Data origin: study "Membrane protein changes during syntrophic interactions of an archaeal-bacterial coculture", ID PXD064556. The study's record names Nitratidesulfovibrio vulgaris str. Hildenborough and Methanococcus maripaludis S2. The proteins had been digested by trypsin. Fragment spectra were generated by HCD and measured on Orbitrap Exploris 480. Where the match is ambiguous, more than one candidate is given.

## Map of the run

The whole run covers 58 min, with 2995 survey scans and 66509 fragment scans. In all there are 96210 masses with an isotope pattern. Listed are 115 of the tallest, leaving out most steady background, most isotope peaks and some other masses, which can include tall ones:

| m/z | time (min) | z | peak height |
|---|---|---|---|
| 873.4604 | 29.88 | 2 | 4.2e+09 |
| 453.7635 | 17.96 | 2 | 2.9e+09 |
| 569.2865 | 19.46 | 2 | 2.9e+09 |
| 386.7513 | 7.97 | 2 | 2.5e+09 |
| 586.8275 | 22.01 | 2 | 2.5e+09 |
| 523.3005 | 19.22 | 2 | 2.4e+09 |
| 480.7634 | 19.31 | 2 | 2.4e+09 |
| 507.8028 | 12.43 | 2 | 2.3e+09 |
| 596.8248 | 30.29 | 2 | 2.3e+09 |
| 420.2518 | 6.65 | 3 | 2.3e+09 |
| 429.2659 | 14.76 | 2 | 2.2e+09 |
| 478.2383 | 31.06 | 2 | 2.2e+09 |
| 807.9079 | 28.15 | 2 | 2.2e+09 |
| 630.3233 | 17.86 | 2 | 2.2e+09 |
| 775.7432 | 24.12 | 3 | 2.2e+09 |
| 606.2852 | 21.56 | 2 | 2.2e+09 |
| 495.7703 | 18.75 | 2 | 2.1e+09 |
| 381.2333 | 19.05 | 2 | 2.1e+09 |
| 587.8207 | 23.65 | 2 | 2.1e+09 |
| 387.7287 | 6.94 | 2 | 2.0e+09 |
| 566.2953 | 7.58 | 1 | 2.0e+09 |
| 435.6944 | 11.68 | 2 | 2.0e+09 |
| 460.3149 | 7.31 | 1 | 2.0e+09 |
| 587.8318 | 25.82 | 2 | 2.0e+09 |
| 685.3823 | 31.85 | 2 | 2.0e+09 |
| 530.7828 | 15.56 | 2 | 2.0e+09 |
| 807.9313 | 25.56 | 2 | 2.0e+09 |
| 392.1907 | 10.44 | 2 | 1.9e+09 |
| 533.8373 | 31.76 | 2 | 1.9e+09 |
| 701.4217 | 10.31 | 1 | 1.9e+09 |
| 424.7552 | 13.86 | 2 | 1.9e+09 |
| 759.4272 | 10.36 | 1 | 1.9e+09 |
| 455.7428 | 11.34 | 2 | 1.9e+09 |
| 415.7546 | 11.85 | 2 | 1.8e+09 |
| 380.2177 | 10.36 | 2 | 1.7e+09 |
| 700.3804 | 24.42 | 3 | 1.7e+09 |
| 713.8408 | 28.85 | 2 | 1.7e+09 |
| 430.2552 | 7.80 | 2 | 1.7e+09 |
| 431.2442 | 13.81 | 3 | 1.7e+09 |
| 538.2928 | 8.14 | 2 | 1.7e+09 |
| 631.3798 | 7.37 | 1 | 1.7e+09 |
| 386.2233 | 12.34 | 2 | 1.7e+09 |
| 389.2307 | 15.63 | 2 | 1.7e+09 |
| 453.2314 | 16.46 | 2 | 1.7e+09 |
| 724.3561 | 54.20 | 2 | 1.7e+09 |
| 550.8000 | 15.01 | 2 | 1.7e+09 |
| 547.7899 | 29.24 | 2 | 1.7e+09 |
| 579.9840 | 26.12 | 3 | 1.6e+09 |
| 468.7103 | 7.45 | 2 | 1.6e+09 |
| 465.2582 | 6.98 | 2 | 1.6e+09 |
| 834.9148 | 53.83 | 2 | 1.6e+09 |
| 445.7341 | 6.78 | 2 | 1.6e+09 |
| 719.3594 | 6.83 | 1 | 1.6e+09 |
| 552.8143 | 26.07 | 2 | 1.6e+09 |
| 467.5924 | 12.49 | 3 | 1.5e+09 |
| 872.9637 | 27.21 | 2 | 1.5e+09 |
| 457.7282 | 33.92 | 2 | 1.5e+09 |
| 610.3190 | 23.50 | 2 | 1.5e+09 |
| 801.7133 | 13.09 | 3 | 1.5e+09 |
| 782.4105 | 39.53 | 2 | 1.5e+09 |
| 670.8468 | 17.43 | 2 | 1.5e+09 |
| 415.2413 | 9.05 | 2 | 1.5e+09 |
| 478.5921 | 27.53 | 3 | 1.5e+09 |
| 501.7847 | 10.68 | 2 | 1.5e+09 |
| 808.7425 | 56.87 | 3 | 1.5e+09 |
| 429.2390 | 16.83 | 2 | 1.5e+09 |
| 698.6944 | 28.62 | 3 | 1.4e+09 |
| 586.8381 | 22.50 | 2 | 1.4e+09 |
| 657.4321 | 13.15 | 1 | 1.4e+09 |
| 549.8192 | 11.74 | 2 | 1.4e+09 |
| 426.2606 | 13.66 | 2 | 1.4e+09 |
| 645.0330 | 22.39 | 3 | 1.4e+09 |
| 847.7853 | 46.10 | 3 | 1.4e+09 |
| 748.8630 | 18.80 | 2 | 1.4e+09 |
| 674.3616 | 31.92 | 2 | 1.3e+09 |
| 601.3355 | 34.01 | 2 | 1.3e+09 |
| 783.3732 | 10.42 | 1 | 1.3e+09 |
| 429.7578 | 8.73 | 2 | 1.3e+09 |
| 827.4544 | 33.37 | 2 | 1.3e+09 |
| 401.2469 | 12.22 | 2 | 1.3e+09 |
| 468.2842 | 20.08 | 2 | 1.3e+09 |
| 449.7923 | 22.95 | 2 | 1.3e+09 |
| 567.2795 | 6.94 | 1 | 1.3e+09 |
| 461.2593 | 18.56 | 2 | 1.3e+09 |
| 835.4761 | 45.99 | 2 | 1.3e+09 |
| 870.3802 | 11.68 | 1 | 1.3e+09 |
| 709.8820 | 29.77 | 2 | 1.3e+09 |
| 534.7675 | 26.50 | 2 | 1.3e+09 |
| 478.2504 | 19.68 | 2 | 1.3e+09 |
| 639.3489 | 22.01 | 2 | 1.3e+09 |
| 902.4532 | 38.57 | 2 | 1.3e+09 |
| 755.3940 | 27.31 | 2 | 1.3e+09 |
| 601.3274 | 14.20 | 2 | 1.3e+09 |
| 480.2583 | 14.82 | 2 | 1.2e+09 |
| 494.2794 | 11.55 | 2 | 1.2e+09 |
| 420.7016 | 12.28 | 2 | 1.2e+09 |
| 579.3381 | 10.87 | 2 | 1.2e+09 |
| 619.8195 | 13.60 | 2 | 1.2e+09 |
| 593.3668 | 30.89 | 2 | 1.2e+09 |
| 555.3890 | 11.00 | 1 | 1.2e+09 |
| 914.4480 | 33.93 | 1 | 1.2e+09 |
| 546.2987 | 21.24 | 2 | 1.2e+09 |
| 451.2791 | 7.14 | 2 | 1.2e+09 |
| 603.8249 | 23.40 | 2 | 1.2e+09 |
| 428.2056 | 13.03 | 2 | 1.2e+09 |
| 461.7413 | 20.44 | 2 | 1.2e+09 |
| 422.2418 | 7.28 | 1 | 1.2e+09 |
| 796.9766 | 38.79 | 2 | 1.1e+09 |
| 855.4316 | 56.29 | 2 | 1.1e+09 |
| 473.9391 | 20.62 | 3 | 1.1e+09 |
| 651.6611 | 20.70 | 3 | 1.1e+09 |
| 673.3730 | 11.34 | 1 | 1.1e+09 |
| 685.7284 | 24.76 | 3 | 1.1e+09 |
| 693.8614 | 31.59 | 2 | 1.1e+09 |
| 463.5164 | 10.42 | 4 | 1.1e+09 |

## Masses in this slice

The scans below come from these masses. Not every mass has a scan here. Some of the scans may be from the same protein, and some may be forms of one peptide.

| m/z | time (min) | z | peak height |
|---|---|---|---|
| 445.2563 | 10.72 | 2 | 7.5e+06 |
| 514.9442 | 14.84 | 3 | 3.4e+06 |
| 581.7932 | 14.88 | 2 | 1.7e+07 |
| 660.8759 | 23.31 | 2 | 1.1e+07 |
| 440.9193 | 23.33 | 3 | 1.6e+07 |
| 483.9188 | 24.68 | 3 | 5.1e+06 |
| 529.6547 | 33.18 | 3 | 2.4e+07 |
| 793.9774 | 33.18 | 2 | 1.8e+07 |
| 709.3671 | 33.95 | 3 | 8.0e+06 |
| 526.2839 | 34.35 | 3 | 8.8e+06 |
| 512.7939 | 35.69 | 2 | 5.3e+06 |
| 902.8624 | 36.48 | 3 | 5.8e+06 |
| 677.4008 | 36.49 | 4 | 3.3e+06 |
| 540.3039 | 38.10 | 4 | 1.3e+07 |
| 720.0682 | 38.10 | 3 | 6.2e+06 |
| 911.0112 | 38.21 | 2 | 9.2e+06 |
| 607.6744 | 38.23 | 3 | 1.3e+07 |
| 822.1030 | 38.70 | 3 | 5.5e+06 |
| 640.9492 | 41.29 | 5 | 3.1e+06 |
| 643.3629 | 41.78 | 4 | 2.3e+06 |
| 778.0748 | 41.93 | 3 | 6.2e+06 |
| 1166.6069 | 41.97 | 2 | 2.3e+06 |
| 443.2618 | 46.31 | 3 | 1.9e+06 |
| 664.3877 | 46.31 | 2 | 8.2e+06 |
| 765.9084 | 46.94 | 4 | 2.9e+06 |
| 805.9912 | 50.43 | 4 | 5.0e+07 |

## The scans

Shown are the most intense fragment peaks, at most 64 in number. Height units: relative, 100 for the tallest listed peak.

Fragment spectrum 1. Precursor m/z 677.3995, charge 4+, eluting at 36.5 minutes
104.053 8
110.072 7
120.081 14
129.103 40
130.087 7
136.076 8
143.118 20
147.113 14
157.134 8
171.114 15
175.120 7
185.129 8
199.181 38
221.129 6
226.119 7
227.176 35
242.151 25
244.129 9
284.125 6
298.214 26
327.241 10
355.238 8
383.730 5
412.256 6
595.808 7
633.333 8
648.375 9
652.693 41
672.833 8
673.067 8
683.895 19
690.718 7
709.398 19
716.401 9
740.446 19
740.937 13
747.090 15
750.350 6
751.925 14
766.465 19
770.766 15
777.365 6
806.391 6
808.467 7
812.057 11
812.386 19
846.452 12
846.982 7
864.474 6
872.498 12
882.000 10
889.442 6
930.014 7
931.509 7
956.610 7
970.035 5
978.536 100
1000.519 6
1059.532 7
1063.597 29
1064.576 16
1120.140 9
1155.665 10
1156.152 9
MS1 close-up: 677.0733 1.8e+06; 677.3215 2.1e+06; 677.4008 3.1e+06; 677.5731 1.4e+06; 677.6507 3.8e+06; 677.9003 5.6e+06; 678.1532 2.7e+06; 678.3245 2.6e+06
Interpretation: LLAVALGLPDQIAHRQPFPGPGLAVR
Confidence: 99%
Source protein: GMP synthase [glutamine-hydrolyzing] subunit B (guaAB, Q6LYU3, Methanococcus maripaludis)
Fragment ions: 175.120 y1, 766.465 y8, 383.730 y8^2+, 716.401 y13^2+, 751.925 y14^2+, 808.467 y15^2+, 872.498 y16^2+, 930.014 y17^2+, 978.536 y18^2+, 652.693 y18^3+, 1063.597 y20^2+, 709.398 y20^3+, 1120.140 y21^2+, 747.090 y21^3+, 1155.665 y22^2+, 770.766 y22^3+, 227.176 b2, 298.214 b3, 970.035 y18-17^2+, 199.181 a2, 143.118 AV-28 internal, 157.134 LA-28 internal, 171.114 AV internal, 185.129 LA internal, 226.119 QP internal, 242.151 QI internal, 355.238 LAVA internal, 110.072 immonium H, 120.081 immonium F

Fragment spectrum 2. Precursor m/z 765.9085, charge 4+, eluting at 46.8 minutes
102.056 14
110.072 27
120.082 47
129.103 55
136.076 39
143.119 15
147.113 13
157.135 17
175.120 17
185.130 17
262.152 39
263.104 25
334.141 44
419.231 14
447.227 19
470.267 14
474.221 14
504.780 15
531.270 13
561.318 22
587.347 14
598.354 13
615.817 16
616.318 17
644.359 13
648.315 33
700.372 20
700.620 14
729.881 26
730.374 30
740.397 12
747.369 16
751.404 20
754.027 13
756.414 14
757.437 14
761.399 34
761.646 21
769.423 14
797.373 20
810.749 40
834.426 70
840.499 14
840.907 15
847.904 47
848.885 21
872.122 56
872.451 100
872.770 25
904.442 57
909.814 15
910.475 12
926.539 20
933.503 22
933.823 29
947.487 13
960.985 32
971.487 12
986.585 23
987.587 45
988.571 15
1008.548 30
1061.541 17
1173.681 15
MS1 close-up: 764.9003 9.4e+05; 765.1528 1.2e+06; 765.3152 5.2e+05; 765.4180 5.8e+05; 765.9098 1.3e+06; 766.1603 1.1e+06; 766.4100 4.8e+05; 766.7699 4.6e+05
Interpretation: no confident match

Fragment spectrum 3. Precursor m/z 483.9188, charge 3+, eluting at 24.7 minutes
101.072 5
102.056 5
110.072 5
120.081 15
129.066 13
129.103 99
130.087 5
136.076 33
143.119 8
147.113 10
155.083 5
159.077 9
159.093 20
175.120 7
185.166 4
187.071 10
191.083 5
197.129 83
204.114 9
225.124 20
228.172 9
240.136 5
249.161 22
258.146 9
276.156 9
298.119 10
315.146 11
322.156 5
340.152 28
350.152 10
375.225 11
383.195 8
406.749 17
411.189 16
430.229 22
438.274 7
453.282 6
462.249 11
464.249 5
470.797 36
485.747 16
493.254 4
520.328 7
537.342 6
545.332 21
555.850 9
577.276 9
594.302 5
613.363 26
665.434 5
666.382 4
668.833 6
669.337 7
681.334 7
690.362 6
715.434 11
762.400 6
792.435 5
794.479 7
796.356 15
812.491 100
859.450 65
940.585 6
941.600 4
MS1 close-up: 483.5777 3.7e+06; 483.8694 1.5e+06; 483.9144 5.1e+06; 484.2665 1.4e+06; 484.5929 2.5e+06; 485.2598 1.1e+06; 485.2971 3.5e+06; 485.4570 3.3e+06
Interpretation: LYWQPGKDGVMR
Confidence: 99%
Source protein: ErfK/YbiS/YcfS/YnhG family protein (DVU_2944, Q727B1, Nitratidesulfovibrio vulgaris)
Fragment ions: 175.120 y1, 462.249 y4, 577.276 y5, 762.400 y7, 859.450 y8, 430.229 y8^2+, 668.833 y11^2+, 485.747 b8-18^2+, 249.161 a2, 101.072 immonium Q, 136.076 immonium Y, 159.093 immonium W, 669.337 y11^2+ 13C

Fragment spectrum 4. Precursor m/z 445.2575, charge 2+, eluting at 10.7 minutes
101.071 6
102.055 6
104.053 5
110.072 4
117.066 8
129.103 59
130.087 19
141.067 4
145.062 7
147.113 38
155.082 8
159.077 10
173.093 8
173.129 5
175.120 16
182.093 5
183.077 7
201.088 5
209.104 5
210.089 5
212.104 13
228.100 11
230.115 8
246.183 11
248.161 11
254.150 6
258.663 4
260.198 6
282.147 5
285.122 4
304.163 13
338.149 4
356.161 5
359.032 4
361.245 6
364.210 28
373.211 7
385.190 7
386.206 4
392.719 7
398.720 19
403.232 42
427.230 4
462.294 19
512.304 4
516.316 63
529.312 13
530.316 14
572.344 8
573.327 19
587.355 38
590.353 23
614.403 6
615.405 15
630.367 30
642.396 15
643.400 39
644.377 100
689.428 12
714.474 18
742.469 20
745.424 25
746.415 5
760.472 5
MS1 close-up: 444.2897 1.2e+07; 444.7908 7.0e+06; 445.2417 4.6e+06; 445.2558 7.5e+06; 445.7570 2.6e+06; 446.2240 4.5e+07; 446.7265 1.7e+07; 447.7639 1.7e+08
Interpretation: EAVQTLTK
Confidence: 99%
Source protein: Reductase, transmembrane subunit, putative (DVU_1286, Q72CJ7, Nitratidesulfovibrio vulgaris)
Fragment ions: 147.113 y1, 248.161 y2, 361.245 y3, 462.294 y4, 590.353 y5, 689.428 y6, 201.088 b2, 129.103 y1-18, 130.087 y1-17, 572.344 y5-18, 573.327 y5-17, 183.077 b2-18, 282.147 b3-18, 102.055 a1, 173.093 a2, 101.071 immonium Q
Probably mixed in: GSTGALVER (2+, m/z 445.24): 145.062 b2, 175.120 y1, 304.163 y2, 403.232 y3, 516.316 y4, 587.355 y5, 644.377 y6, 745.424 y7

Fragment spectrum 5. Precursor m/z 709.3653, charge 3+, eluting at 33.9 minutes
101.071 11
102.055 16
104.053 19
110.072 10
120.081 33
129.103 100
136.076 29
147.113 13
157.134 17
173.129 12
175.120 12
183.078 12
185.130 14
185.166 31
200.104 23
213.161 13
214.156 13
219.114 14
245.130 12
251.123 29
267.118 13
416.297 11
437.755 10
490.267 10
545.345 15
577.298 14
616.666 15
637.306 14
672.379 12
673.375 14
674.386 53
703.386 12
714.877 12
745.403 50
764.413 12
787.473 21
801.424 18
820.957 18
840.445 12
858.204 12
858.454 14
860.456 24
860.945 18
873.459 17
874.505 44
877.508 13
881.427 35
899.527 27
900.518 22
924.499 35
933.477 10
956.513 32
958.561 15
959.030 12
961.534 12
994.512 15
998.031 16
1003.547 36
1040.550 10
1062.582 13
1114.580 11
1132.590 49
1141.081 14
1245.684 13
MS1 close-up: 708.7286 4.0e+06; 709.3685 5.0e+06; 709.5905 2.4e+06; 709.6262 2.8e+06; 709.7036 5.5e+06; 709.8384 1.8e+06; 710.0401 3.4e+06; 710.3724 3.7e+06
Interpretation: MFKTEPFIEESIEEIRK
Confidence: 90%
Source protein: GMP synthase [glutamine-hydrolyzing] subunit B (guaAB, Q6LYU3, Methanococcus maripaludis)
Fragment ions: 147.113 y1, 416.297 y3, 545.345 y4, 674.386 y5, 787.473 y6, 874.505 y7, 437.755 y7^2+, 1003.547 y8, 1132.590 y9, 1245.684 y10, 745.403 y12^2+, 860.456 y14^2+, 924.499 y15^2+, 616.666 y15^3+, 998.031 y16^2+, 637.306 b5, 881.427 b7, 994.512 b8, 129.103 y1-18, 1114.580 y9-18, 251.123 a2, 245.130 PF internal, 102.055 immonium E, 104.053 immonium M, 120.081 immonium F

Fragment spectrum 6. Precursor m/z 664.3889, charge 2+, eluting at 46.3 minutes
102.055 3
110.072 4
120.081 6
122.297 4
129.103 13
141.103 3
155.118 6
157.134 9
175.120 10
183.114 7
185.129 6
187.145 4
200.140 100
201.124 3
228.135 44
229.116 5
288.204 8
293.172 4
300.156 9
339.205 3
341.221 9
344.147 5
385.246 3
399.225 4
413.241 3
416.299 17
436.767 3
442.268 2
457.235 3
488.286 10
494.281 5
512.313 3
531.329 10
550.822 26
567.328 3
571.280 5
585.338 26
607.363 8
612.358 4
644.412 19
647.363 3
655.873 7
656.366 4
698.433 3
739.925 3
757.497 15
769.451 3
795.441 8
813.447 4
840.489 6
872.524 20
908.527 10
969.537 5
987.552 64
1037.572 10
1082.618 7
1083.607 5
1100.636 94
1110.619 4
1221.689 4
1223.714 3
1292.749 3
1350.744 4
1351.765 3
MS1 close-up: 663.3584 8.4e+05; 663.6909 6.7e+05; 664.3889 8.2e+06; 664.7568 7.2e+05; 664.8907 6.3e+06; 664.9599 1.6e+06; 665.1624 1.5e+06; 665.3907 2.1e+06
Interpretation: NILDDIIDKIR
Confidence: 99%
Source protein: Uncharacterized protein (MMP1057, Q6LYD4, Methanococcus maripaludis)
Fragment ions: 175.120 y1, 288.204 y2, 416.299 y3, 531.329 y4, 644.412 y5, 757.497 y6, 872.524 y7, 436.767 y7^2+, 987.552 y8, 494.281 y8^2+, 1100.636 y9, 550.822 y9^2+, 607.363 y10^2+, 228.135 b2, 341.221 b3, 571.280 b5, 969.537 y8-18, 1082.618 y9-18, 1083.607 y9-17, 200.140 a2, 655.873 precursor-17^2+, 344.147 LDD internal, 457.235 ILDD internal

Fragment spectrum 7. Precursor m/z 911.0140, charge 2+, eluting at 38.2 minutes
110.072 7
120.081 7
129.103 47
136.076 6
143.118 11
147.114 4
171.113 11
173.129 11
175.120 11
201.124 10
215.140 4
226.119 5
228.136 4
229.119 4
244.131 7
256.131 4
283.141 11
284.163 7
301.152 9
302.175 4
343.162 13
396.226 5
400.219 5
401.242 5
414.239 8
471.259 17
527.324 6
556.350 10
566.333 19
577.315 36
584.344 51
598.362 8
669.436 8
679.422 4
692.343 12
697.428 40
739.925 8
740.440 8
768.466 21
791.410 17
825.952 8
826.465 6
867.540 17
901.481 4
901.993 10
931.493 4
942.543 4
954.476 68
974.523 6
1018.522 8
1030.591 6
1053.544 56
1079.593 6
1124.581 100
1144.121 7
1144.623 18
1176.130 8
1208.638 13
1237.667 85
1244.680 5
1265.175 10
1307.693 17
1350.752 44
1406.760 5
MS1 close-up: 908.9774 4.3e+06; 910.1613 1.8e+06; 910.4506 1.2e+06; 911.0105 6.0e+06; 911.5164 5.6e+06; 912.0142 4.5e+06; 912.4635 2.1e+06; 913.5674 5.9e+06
Interpretation: AVGDKLLAVYVDTGLMR
Confidence: 90%
Source protein: GMP synthase [glutamine-hydrolyzing] subunit B (guaAB, Q6LYU3, Methanococcus maripaludis)
Fragment ions: 175.120 y1, 577.315 y5, 692.343 y6, 791.410 y7, 954.476 y8, 1053.544 y9, 1124.581 y10, 1237.667 y11, 1350.752 y12, 739.925 y13^2+, 825.952 y15^2+, 171.113 b2, 228.136 b3, 343.162 b4, 471.259 b5, 584.344 b6, 697.428 b7, 768.466 b8, 867.540 b9, 1030.591 b10, 566.333 b6-18, 679.422 b7-18, 143.118 a2, 556.350 a6, 669.436 a7, 901.993 precursor-18^2+, 244.131 DK internal, 301.152 GDK internal, 400.219 VGDK internal, 414.239 GDKL internal, 136.076 immonium Y

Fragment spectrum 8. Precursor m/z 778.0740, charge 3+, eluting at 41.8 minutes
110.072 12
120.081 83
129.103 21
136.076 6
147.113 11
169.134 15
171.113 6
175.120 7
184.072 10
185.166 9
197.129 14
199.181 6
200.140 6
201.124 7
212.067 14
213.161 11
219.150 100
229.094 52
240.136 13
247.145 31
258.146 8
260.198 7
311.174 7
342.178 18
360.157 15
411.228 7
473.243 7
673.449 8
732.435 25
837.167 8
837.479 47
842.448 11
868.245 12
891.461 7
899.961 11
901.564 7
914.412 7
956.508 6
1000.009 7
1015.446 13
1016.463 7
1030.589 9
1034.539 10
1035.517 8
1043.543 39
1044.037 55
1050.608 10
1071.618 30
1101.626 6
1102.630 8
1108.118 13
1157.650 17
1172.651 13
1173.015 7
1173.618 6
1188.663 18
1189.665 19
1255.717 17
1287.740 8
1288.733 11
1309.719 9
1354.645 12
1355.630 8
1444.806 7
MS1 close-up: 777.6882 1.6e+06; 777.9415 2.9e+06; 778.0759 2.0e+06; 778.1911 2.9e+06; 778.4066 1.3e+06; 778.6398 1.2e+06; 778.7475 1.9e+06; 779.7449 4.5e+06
Interpretation: FVSSLDAMTAHTPEIPFDLIK
Confidence: 99%
Source protein: GMP synthase [glutamine-hydrolyzing] subunit B (guaAB, Q6LYU3, Methanococcus maripaludis)
Fragment ions: 147.113 y1, 260.198 y2, 732.435 y6, 1071.618 y9, 1172.651 y10, 1309.719 y11, 842.448 y15^2+, 899.961 y16^2+, 956.508 y17^2+, 1000.009 y18^2+, 1043.543 y19^2+, 247.145 b2, 129.103 y1-18, 1034.539 y19-18^2+, 219.150 a2, 360.157 PFD internal, 473.243 IPFD internal, 110.072 immonium H, 120.081 immonium F, 1044.037 y19^2+ 13C
Probably mixed in: NNISGLPVVDSNNKVLGVVSAEDISKLIGR (4+, m/z 777.69): 175.120 y1, 229.094 b2, 342.178 b3, 1030.589 y9, 1101.626 y10, 1188.663 y11, 1287.740 y12

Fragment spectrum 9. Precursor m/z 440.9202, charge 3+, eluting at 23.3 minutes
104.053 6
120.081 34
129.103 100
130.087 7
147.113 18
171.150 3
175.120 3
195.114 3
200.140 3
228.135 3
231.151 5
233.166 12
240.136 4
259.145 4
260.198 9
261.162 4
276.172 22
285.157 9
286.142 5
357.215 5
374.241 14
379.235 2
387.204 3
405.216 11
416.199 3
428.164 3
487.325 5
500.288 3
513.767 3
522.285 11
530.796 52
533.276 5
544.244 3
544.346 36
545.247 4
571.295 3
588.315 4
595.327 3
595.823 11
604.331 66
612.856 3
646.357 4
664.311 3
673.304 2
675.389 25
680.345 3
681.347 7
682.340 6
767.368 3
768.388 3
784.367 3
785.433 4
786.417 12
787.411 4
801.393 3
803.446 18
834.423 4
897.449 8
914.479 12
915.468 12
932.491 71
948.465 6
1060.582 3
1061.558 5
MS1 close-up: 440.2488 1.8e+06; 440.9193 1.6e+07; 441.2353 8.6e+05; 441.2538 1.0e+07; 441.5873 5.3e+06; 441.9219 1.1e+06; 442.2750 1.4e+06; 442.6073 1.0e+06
Interpretation: IFKEQMGLNLK
Confidence: 99%
Source protein: GMP synthase [glutamine-hydrolyzing] subunit B (guaAB, Q6LYU3, Methanococcus maripaludis)
Fragment ions: 147.113 y1, 260.198 y2, 374.241 y3, 487.325 y4, 544.346 y5, 675.389 y6, 803.446 y7, 932.491 y8, 1060.582 y9, 530.796 y9^2+, 604.331 y10^2+, 261.162 b2, 646.357 b5, 834.423 b7, 1061.558 b9, 129.103 y1-18, 130.087 y1-17, 357.215 y3-17, 786.417 y7-17, 914.479 y8-18, 915.468 y8-17, 522.285 y9-17^2+, 595.327 y10-18^2+, 595.823 y10-17^2+, 500.288 b4-18, 233.166 a2, 200.140 LN-28 internal, 228.135 LN internal, 276.172 FK internal, 285.157 GLN internal, 387.204 FKE-18 internal, 405.216 FKE internal, 416.199 MGLN internal, 533.276 FKEQ internal, 104.053 immonium M, 120.081 immonium F

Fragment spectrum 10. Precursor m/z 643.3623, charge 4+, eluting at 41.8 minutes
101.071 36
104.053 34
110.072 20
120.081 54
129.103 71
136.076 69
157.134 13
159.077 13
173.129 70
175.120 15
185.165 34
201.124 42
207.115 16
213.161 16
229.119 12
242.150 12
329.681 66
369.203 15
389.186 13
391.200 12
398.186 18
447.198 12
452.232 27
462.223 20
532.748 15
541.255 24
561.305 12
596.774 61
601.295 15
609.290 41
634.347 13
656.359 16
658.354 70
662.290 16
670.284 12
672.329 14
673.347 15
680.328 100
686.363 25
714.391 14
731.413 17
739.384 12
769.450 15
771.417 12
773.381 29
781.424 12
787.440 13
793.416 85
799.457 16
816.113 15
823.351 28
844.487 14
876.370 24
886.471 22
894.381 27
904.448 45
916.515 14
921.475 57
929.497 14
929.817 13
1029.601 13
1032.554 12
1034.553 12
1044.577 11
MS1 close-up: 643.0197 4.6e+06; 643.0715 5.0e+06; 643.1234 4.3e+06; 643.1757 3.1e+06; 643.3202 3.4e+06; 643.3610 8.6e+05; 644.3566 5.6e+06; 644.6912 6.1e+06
Interpretation: IVEAKDIFLKELEGVIDPEEKR
Confidence: 99%
Source protein: GMP synthase [glutamine-hydrolyzing] subunit B (guaAB, Q6LYU3, Methanococcus maripaludis)
Fragment ions: 175.120 y1, 561.305 y4, 658.354 y5, 329.681 y5^2+, 773.381 y6, 886.471 y7, 391.200 y10^3+, 771.417 y13^2+, 213.161 b2, 656.359 b6, 769.450 b7, 916.515 b8, 1029.601 b9, 185.165 a2, 120.081 immonium F

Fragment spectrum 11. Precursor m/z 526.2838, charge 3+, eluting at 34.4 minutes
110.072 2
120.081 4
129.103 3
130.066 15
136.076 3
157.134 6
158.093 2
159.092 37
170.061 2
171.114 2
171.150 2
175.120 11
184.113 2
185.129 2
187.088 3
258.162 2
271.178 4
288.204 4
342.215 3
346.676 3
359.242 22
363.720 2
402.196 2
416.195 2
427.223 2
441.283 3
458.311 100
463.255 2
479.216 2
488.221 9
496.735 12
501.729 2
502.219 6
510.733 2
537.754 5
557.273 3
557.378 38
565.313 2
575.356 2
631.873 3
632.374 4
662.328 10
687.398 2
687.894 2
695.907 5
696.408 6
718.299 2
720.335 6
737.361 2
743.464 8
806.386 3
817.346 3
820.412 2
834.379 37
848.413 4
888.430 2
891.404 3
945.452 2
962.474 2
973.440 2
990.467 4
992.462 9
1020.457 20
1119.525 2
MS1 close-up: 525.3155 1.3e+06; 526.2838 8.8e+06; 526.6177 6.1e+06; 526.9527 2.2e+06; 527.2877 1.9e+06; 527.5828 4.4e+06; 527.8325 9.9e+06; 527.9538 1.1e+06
Interpretation: GDIRDYNWVVALR
Confidence: 98%
Source protein: GMP synthase [glutamine-hydrolyzing] subunit B (guaAB, Q6LYU3, Methanococcus maripaludis)
Fragment ions: 175.120 y1, 288.204 y2, 359.242 y3, 458.311 y4, 557.378 y5, 743.464 y6, 557.273 b5, 720.335 b6, 834.379 b7, 1020.457 b8, 510.733 b8^2+, 1119.525 b9, 158.093 y1-17, 271.178 y2-17, 342.215 y3-17, 441.283 y4-17, 363.720 y6-17^2+, 817.346 b7-17, 501.729 b8-18^2+, 502.219 b8-17^2+, 806.386 a7, 992.462 a8, 157.134 AL-28 internal, 171.114 VA internal, 185.129 AL internal, 136.076 immonium Y, 159.092 immonium W

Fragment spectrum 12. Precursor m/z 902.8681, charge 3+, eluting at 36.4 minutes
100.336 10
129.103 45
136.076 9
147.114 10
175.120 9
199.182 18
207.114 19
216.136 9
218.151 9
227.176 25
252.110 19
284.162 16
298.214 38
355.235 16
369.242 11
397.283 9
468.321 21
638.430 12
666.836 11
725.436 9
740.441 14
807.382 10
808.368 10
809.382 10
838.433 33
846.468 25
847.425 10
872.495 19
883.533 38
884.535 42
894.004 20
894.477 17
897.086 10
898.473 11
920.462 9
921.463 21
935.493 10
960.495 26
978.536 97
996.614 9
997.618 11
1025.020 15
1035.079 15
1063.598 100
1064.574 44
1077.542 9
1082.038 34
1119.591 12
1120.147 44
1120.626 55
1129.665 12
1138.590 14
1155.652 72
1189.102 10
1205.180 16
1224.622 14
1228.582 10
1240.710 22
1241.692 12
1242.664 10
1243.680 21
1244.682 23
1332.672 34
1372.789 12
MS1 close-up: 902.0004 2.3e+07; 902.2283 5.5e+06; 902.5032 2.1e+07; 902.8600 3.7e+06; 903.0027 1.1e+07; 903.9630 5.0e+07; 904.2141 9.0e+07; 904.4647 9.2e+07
Same neutral mass as scan 1, at another charge and at about the same time. The peaks in common include scan 1's b2, b3, y1, y16^2+, y18^2+, y20^2+ and y22^2+.
Interpretation: LLAVALGLPDQIAHRQPFPGPGLAVR
Confidence: 90%
Source protein: GMP synthase [glutamine-hydrolyzing] subunit B (guaAB, Q6LYU3, Methanococcus maripaludis)
Fragment ions: 175.120 y1, 872.495 y16^2+, 978.536 y18^2+, 1035.079 y19^2+, 1063.598 y20^2+, 1155.652 y22^2+, 1205.180 y23^2+, 1240.710 y24^2+, 227.176 b2, 298.214 b3, 397.283 b4, 468.321 b5, 638.430 b7, 199.182 a2, 355.235 LAVA internal
Probably mixed in: ISTMKDMLPVLEQVAK (2+, m/z 902.00): 147.114 y1, 218.151 y2, 807.382 b7, 883.533 y8, 920.462 b8, 996.614 y9

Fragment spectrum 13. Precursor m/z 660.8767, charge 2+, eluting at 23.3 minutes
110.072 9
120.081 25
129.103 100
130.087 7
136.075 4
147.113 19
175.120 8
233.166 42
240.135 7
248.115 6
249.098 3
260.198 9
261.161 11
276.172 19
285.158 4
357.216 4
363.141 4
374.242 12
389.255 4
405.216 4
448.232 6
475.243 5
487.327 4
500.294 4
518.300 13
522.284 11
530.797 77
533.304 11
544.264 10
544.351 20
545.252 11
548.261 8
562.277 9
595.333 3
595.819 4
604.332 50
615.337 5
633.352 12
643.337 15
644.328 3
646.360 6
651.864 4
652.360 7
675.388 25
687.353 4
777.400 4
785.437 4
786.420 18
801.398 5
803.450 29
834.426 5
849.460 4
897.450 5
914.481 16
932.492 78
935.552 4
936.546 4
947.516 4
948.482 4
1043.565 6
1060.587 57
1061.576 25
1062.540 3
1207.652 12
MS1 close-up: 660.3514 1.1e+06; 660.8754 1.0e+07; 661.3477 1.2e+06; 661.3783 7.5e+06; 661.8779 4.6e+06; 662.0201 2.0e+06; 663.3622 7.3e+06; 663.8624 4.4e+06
The same neutral mass as scan 9, at another charge and at about the same time. Recurring here: that scan's y4, y5, y6, y7, y8, y9, y9^2+ and y10^2+.
Interpretation: IFKEQMGLNLK
Confidence: 99%
Source protein: GMP synthase [glutamine-hydrolyzing] subunit B (guaAB, Q6LYU3, Methanococcus maripaludis)
Fragment ions: 147.113 y1, 260.198 y2, 374.242 y3, 487.327 y4, 544.351 y5, 675.388 y6, 803.450 y7, 932.492 y8, 1060.587 y9, 530.797 y9^2+, 1207.652 y10, 604.332 y10^2+, 261.161 b2, 389.255 b3, 518.300 b4, 646.360 b5, 777.400 b6, 834.426 b7, 947.516 b8, 129.103 y1-18, 130.087 y1-17, 357.216 y3-17, 786.420 y7-17, 914.481 y8-18, 1043.565 y9-17, 522.284 y9-17^2+, 595.819 y10-17^2+, 500.294 b4-18, 233.166 a2, 651.864 precursor-18^2+, 652.360 precursor-17^2+, 276.172 FK internal, 285.158 GLN internal, 405.216 FKE internal, 120.081 immonium F

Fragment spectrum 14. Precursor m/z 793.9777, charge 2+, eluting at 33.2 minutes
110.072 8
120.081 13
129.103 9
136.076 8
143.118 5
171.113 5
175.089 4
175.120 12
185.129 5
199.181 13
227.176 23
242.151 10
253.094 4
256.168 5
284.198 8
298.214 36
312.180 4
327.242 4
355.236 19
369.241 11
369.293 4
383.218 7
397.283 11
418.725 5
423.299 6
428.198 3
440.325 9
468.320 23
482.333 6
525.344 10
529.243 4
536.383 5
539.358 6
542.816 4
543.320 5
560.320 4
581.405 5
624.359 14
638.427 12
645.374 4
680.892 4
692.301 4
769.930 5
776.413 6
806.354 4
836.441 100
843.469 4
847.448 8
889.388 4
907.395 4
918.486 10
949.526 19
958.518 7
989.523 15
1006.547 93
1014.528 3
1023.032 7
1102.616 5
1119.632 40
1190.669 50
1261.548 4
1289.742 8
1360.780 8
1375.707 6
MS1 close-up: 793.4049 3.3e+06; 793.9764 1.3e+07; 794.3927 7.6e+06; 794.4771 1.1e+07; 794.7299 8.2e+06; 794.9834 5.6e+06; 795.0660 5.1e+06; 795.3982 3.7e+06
Against scan 1, this peptide measures about 1119.63 Da lighter. The peaks in common include that scan's b2, b3 and y1. Moved by the same mass, divided by the ion's charge: that scan's y18^2+ to 418.725 (y7^2+ here), y21^2+ to 560.320 (y10^2+ here).
Interpretation: LLAVALGLPDQIAHR
Confidence: 99%
Source protein: GMP synthase [glutamine-hydrolyzing] subunit B (guaAB, Q6LYU3, Methanococcus maripaludis)
Fragment ions: 175.120 y1, 312.180 y2, 383.218 y3, 624.359 y5, 836.441 y7, 418.725 y7^2+, 949.526 y8, 1006.547 y9, 1119.632 y10, 560.320 y10^2+, 1190.669 y11, 1289.742 y12, 645.374 y12^2+, 1360.780 y13, 680.892 y13^2+, 227.176 b2, 298.214 b3, 397.283 b4, 468.320 b5, 581.405 b6, 638.427 b7, 989.523 y9-17, 1102.616 y10-17, 199.181 a2, 440.325 a5, 143.118 AV-28 internal, 171.113 AV internal, 185.129 LA internal, 242.151 QI internal, 284.198 LAV internal, 355.236 LAVA internal, 110.072 immonium H

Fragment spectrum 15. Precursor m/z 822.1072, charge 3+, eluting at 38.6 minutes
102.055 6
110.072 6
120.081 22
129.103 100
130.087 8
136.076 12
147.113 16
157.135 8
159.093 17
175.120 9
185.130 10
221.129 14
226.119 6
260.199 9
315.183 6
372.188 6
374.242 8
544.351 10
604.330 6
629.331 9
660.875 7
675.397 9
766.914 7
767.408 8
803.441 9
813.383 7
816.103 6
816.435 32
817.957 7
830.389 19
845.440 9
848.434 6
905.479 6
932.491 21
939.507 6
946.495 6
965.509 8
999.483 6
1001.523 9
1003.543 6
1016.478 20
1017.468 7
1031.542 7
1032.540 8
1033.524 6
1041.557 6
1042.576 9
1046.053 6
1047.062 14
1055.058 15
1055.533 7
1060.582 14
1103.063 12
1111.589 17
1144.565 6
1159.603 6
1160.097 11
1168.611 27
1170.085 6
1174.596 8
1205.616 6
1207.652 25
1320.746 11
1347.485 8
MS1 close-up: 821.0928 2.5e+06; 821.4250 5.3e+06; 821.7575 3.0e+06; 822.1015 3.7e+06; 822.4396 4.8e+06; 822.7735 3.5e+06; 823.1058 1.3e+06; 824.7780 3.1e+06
Relative to scan 13, the neutral mass is about 1143.56 Da heavier. Shared peaks include scan 13's y3, y5, y6, y7, y8, y9, y10 and y10^2+.
Interpretation: KNESEEIWKIFKEQMGLNLK
Confidence: 99%
Source protein: GMP synthase [glutamine-hydrolyzing] subunit B (guaAB, Q6LYU3, Methanococcus maripaludis)
Fragment ions: 147.113 y1, 260.199 y2, 374.242 y3, 544.351 y5, 675.397 y6, 803.441 y7, 932.491 y8, 1060.582 y9, 1207.652 y10, 604.330 y10^2+, 1320.746 y11, 660.875 y11^2+, 817.957 y13^2+, 1003.543 y16^2+, 1047.062 y17^2+, 1111.589 y18^2+, 1168.611 y19^2+, 372.188 b3, 830.389 b7, 1016.478 b8, 1144.565 b9, 629.331 b10^2+, 766.914 b12^2+, 1046.053 b17^2+, 1103.063 b18^2+, 1159.603 b19^2+, 129.103 y1-18, 130.087 y1-17, 1042.576 y9-18, 1160.097 y19-17^2+, 226.119 b2-17, 813.383 b7-17, 816.103 precursor-18^3+, 816.435 precursor-17^3+, 315.183 WK internal, 102.055 immonium E, 120.081 immonium F, 159.093 immonium W

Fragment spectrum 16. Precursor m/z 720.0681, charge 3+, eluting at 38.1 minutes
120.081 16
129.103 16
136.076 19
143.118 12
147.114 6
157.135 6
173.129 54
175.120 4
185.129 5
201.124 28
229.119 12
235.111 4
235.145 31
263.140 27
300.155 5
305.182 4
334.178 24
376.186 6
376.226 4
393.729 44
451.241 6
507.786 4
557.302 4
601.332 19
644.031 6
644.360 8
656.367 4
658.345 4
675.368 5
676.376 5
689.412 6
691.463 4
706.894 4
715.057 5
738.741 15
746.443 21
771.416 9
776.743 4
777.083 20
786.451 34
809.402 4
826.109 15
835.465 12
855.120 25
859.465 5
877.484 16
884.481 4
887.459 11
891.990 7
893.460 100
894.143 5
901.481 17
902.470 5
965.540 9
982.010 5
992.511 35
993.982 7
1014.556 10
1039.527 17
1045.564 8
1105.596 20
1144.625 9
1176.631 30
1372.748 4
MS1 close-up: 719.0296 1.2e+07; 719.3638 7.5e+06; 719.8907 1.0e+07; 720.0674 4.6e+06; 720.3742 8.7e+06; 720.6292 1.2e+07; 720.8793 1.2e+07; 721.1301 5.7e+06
Interpretation: DIFLKELEGVIDPEEKRK
Confidence: 99%
Source protein: GMP synthase [glutamine-hydrolyzing] subunit B (guaAB, Q6LYU3, Methanococcus maripaludis)
Fragment ions: 147.114 y1, 786.451 y6, 393.729 y6^2+, 901.481 y7, 451.241 y7^2+, 1014.556 y8, 507.786 y8^2+, 706.894 y12^2+, 771.416 y13^2+, 835.465 y14^2+, 891.990 y15^2+, 965.540 y16^2+, 644.031 y16^3+, 229.119 b2, 376.186 b3, 1045.564 b9, 1144.625 b10, 1372.748 b12, 129.103 y1-18, 201.124 a2, 300.155 LEG internal, 120.081 immonium F, 644.360 y16^3+ 13C

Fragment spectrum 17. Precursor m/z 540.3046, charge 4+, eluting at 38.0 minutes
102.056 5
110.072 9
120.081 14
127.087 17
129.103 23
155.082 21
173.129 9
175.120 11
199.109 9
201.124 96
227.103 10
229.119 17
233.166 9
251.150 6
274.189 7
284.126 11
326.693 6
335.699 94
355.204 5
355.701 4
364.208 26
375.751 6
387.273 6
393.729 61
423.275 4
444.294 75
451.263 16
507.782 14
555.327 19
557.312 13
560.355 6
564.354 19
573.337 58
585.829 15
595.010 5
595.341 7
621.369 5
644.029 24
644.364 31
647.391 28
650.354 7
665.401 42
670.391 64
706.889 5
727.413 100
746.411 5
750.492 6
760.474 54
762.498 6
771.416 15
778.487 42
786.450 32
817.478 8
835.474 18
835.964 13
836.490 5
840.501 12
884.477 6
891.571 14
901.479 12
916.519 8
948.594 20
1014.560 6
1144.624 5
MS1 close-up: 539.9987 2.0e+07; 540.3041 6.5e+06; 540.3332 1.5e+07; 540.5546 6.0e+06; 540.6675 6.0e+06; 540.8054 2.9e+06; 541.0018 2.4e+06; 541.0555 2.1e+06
Same neutral mass as scan 16, in a different charge state and at about the same time. Recurring here: scan 16's y6^2+, y7, y8, y8^2+, y12^2+, y13^2+, y14^2+ and y16^3+.
Interpretation: DIFLKELEGVIDPEEKRK
Confidence: 99%
Source protein: GMP synthase [glutamine-hydrolyzing] subunit B (guaAB, Q6LYU3, Methanococcus maripaludis)
Fragment ions: 560.355 y4, 786.450 y6, 393.729 y6^2+, 901.479 y7, 1014.560 y8, 507.782 y8^2+, 557.312 y9^2+, 585.829 y10^2+, 650.354 y11^2+, 706.889 y12^2+, 771.416 y13^2+, 835.474 y14^2+, 595.010 y15^3+, 644.029 y16^3+, 229.119 b2, 746.411 b6, 1144.624 b10, 129.103 y1-18, 201.124 a2, 102.056 immonium E, 120.081 immonium F, 595.341 y15^3+ 13C, 644.364 y16^3+ 13C
Probably mixed in: SLIHLTLLGPEGLVR (3+, m/z 540.00): 175.120 y1, 274.189 y2, 387.273 y3, 444.294 y4, 564.354 b5, 573.337 y5, 665.401 b6, 670.391 y6, 727.413 y7, 778.487 b7, 840.501 y8, 891.571 b8, 948.594 b9

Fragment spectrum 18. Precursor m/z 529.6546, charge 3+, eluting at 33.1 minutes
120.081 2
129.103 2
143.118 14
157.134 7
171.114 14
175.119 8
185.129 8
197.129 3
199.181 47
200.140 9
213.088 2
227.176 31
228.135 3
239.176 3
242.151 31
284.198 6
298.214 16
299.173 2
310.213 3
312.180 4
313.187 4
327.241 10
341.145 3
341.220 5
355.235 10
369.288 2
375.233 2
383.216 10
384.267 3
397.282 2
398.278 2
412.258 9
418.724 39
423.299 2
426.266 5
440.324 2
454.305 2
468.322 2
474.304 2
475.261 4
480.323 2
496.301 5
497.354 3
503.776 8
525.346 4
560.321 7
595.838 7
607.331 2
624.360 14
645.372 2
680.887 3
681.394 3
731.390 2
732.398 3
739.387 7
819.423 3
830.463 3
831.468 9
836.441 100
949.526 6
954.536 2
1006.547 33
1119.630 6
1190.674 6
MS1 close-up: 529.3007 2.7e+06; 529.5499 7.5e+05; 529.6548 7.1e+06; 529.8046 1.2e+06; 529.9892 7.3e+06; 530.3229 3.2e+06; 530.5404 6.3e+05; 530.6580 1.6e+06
The same neutral mass as scan 14, at another charge and at about the same time. Shared peaks include scan 14's y7^2+, y8, y9, y10, y10^2+, y11, y12^2+ and y13^2+.
Interpretation: LLAVALGLPDQIAHR
Confidence: 99%
Source protein: GMP synthase [glutamine-hydrolyzing] subunit B (guaAB, Q6LYU3, Methanococcus maripaludis)
Fragment ions: 175.119 y1, 312.180 y2, 383.216 y3, 496.301 y4, 624.360 y5, 739.387 y6, 836.441 y7, 418.724 y7^2+, 949.526 y8, 475.261 y8^2+, 1006.547 y9, 503.776 y9^2+, 1119.630 y10, 560.321 y10^2+, 1190.674 y11, 595.838 y11^2+, 645.372 y12^2+, 680.887 y13^2+, 227.176 b2, 298.214 b3, 397.282 b4, 468.322 b5, 607.331 y5-17, 199.181 a2, 369.288 a4, 440.324 a5, 143.118 AV-28 internal, 157.134 LA-28 internal, 171.114 AV internal, 185.129 LA internal, 213.088 PD internal, 242.151 QI internal, 284.198 LAV internal, 313.187 QIA internal, 341.145 PDQ internal, 341.220 VALG internal, 355.235 LAVA internal, 681.394 y13^2+ 13C

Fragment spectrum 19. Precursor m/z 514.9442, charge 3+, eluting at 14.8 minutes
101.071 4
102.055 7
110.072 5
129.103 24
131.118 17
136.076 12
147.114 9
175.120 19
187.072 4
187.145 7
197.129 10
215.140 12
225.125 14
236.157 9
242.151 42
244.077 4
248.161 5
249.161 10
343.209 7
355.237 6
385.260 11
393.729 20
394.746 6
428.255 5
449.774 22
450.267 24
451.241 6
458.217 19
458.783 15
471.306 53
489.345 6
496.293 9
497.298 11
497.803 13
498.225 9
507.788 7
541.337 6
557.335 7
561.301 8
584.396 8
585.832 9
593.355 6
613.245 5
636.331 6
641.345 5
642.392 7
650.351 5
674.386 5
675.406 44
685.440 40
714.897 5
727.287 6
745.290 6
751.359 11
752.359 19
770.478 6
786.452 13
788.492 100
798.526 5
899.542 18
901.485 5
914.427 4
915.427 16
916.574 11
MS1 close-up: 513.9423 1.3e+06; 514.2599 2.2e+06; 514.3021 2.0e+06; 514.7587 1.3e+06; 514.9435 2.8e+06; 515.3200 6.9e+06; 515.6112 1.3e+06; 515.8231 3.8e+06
Interpretation: ELEGVIDPEEKRK with an M+1 precursor
Confidence: 85%
Source protein: GMP synthase [glutamine-hydrolyzing] subunit B (guaAB, Q6LYU3, Methanococcus maripaludis)
Fragment ions: 147.114 y1, 786.452 y6, 393.729 y6^2+, 901.485 y7, 451.241 y7^2+, 507.788 y8^2+, 585.832 y10^2+, 650.351 y11^2+, 129.103 y1-18, 225.125 b2-18, 102.055 a1, 215.140 a2

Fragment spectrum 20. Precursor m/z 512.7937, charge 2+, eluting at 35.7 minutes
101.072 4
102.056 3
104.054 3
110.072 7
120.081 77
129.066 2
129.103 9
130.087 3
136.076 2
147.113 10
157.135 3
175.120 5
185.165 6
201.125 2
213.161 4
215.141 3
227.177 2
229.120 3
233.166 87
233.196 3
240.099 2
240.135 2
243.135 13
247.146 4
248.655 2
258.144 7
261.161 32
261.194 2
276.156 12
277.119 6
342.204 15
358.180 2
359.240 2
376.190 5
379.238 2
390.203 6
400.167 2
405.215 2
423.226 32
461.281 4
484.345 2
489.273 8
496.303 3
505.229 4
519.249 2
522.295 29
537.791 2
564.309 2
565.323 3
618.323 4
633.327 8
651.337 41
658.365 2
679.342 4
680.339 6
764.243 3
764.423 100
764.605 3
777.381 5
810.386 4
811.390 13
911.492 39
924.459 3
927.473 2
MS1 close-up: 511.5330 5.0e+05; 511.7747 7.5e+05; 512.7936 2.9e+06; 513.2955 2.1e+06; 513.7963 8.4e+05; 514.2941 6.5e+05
Interpretation: LFIEVFEK
Confidence: 99%
Source protein: GMP synthase [glutamine-hydrolyzing] subunit B (guaAB, Q6LYU3, Methanococcus maripaludis)
Fragment ions: 147.113 y1, 276.156 y2, 423.226 y3, 522.295 y4, 651.337 y5, 764.423 y6, 911.492 y7, 261.161 b2, 129.103 y1-18, 130.087 y1-17, 258.144 y2-18, 405.215 y3-18, 633.327 y5-18, 233.166 a2, 201.125 EV-28 internal, 215.141 IE-28 internal, 229.120 EV internal, 243.135 IE internal, 247.146 VF internal, 277.119 FE internal, 342.204 IEV internal, 358.180 EVF-18 internal, 376.190 EVF internal, 390.203 FIE internal, 489.273 FIEV internal, 505.229 EVFE internal, 102.056 immonium E, 120.081 immonium F

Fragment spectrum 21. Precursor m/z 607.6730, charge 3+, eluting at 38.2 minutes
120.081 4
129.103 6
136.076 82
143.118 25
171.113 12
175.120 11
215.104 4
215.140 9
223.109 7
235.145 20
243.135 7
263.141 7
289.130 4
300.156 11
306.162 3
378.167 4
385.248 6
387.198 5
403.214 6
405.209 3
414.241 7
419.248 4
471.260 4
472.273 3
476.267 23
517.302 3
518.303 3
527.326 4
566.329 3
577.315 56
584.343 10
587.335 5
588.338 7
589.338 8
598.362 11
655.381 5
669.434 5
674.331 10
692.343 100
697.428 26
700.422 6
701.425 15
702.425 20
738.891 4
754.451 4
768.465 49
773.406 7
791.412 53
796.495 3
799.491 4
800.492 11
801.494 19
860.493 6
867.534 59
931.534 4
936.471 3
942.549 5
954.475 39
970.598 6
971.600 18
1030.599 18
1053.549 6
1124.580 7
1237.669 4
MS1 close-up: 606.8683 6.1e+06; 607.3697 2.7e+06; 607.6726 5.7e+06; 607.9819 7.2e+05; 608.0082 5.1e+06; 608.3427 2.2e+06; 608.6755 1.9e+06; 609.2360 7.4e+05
Same neutral mass as scan 7, at another charge and at about the same time. Recurring here: scan 7's y1, y5, y6, y7, y8, y9, y10 and y11.
Interpretation: AVGDKLLAVYVDTGLMR
Confidence: 99%
Source protein: GMP synthase [glutamine-hydrolyzing] subunit B (guaAB, Q6LYU3, Methanococcus maripaludis)
Fragment ions: 175.120 y1, 306.162 y2, 419.248 y3, 476.267 y4, 577.315 y5, 692.343 y6, 791.412 y7, 954.475 y8, 1053.549 y9, 1124.580 y10, 1237.669 y11, 171.113 b2, 471.260 b5, 584.343 b6, 697.428 b7, 768.465 b8, 867.534 b9, 1030.599 b10, 674.331 y6-18, 773.406 y7-18, 936.471 y8-18, 566.329 b6-18, 143.118 a2, 669.434 a7, 215.104 VD internal, 235.145 VY-28 internal, 263.141 VY internal, 378.167 YVD internal, 136.076 immonium Y
Probably mixed in: LEGLVLAIPMR (2+, m/z 606.37): 243.135 b2, 300.156 b3, 403.214 y3, 587.335 y5, 700.422 y6, 799.491 y7

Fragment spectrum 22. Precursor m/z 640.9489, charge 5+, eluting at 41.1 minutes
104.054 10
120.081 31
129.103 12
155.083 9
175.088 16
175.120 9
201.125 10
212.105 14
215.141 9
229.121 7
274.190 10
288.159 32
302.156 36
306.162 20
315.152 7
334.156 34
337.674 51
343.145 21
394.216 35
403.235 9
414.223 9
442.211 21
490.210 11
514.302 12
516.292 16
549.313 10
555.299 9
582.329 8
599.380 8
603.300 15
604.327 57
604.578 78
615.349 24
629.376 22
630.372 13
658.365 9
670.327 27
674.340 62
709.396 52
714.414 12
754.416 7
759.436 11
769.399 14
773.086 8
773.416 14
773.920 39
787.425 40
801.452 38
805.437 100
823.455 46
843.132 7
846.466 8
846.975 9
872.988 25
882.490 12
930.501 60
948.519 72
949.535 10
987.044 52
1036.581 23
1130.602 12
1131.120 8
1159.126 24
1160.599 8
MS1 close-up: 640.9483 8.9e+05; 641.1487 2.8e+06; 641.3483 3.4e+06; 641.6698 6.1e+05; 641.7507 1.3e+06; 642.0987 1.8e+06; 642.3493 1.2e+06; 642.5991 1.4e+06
Interpretation: THHNIALPGGMVLDVVEPLRELYKDEVR
Confidence: 99%
Source protein: GMP synthase [glutamine-hydrolyzing] subunit B (guaAB, Q6LYU3, Methanococcus maripaludis)
Fragment ions: 175.120 y1, 274.190 y2, 403.235 y3, 604.327 y9^2+, 709.396 y11^2+, 773.920 y12^2+, 823.455 y13^2+, 872.988 y14^2+, 582.329 y14^3+, 930.501 y15^2+, 987.044 y16^2+, 658.365 y16^3+, 1036.581 y17^2+, 1130.602 y19^2+, 1159.126 y20^2+, 773.086 y20^3+, 805.437 y21^3+, 843.132 y22^3+, 603.300 b5, 302.156 b5^2+, 674.340 b6, 337.674 b6^2+, 787.425 b7, 394.216 b7^2+, 769.399 b15-18^2+, 759.436 a7, 155.083 PG internal, 201.125 LD-28 internal, 212.105 PGG internal, 229.121 LD internal, 343.145 PGGM internal, 442.211 PGGMV internal, 555.299 PGGMVL internal, 104.054 immonium M, 773.416 y20^3+ 13C

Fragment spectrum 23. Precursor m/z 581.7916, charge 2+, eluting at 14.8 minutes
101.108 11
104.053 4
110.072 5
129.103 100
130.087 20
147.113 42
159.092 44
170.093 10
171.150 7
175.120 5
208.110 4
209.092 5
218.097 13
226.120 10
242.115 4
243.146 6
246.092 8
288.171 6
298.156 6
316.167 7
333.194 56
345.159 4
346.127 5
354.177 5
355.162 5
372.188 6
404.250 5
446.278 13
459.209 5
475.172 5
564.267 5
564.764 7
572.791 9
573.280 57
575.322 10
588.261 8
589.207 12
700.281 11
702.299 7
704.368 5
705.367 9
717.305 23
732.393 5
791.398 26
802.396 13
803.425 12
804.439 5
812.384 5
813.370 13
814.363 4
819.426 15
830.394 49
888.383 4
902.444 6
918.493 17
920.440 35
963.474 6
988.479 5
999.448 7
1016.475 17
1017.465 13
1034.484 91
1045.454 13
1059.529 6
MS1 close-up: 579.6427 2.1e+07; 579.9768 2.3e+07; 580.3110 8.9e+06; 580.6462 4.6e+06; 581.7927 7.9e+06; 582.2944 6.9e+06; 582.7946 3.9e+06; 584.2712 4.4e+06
Relative to scan 15, the neutral mass is about 1301.73 Da lighter. Recurring here: scan 15's b3, b7, b8 and y1.
Interpretation: KNESEEIWK
Confidence: 99%
Source protein: GMP synthase [glutamine-hydrolyzing] subunit B (guaAB, Q6LYU3, Methanococcus maripaludis)
Fragment ions: 147.113 y1, 333.194 y2, 446.278 y3, 575.322 y4, 704.368 y5, 791.398 y6, 920.440 y7, 1034.484 y8, 243.146 b2, 372.188 b3, 588.261 b5, 717.305 b6, 830.394 b7, 1016.475 b8, 129.103 y1-18, 130.087 y1-17, 316.167 y2-17, 1017.465 y8-17, 226.120 b2-17, 354.177 b3-18, 355.162 b3-17, 700.281 b6-17, 812.384 b7-18, 813.370 b7-17, 999.448 b8-17, 101.108 a1, 802.396 a7, 988.479 a8, 572.791 precursor-18^2+, 573.280 precursor-17^2+, 346.127 ESE internal, 459.209 SEEI internal, 475.172 ESEE internal, 159.092 immonium W

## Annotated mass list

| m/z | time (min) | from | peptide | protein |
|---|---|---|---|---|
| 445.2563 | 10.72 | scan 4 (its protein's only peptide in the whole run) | EAVQTLTK | Reductase, transmembrane subunit, putative (Q72CJ7) (rests on one peptide) |
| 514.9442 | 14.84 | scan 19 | ELEGVIDPEEKRK with an M+1 precursor | guaAB |
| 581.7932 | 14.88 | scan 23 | KNESEEIWK | guaAB |
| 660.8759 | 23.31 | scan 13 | IFKEQMGLNLK | guaAB |
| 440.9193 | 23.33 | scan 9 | IFKEQMGLNLK | guaAB |
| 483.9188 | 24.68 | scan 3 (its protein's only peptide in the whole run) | LYWQPGKDGVMR | ErfK/YbiS/YcfS/YnhG family protein (Q727B1) (rests on one peptide) |
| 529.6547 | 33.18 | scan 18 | LLAVALGLPDQIAHR | guaAB |
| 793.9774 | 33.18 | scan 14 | LLAVALGLPDQIAHR | guaAB |
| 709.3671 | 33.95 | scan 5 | MFKTEPFIEESIEEIRK | guaAB |
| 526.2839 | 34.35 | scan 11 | GDIRDYNWVVALR | guaAB |
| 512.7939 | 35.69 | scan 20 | LFIEVFEK | guaAB |
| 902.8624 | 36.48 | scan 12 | LLAVALGLPDQIAHRQPFPGPGLAVR | guaAB |
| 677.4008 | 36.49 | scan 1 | LLAVALGLPDQIAHRQPFPGPGLAVR | guaAB |
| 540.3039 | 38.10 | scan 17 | DIFLKELEGVIDPEEKRK | guaAB |
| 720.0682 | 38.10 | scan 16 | DIFLKELEGVIDPEEKRK | guaAB |
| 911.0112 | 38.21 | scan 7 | AVGDKLLAVYVDTGLMR | guaAB |
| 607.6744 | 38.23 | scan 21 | AVGDKLLAVYVDTGLMR | guaAB |
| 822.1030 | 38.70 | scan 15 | KNESEEIWKIFKEQMGLNLK | guaAB |
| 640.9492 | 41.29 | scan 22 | THHNIALPGGMVLDVVEPLRELYKDEVR | guaAB |
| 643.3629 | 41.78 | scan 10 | IVEAKDIFLKELEGVIDPEEKR | guaAB |
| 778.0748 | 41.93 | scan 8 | FVSSLDAMTAHTPEIPFDLIK | guaAB |
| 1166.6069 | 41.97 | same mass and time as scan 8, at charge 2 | FVSSLDAMTAHTPEIPFDLIK | guaAB |
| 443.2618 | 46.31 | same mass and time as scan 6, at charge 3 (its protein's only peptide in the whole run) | NILDDIIDKIR | Uncharacterized protein (Q6LYD4) (rests on one peptide) |
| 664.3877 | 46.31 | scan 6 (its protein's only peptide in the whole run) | NILDDIIDKIR | Uncharacterized protein (Q6LYD4) (rests on one peptide) |
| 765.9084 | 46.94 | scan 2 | no label | - |
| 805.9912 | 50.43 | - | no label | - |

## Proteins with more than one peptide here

- Scans 1, 5, 7, 8, 9, 10, 11, 12, 13, 14, 15, 16, 17, 18, 19, 20, 21, 22 and 23: 14 peptides of GMP synthase [glutamine-hydrolyzing] subunit B (guaAB, Q6LYU3, Methanococcus maripaludis). These scans cover residues 1-17, 44-103, 108-115, 143-196 and 246-279 of its 310 residues.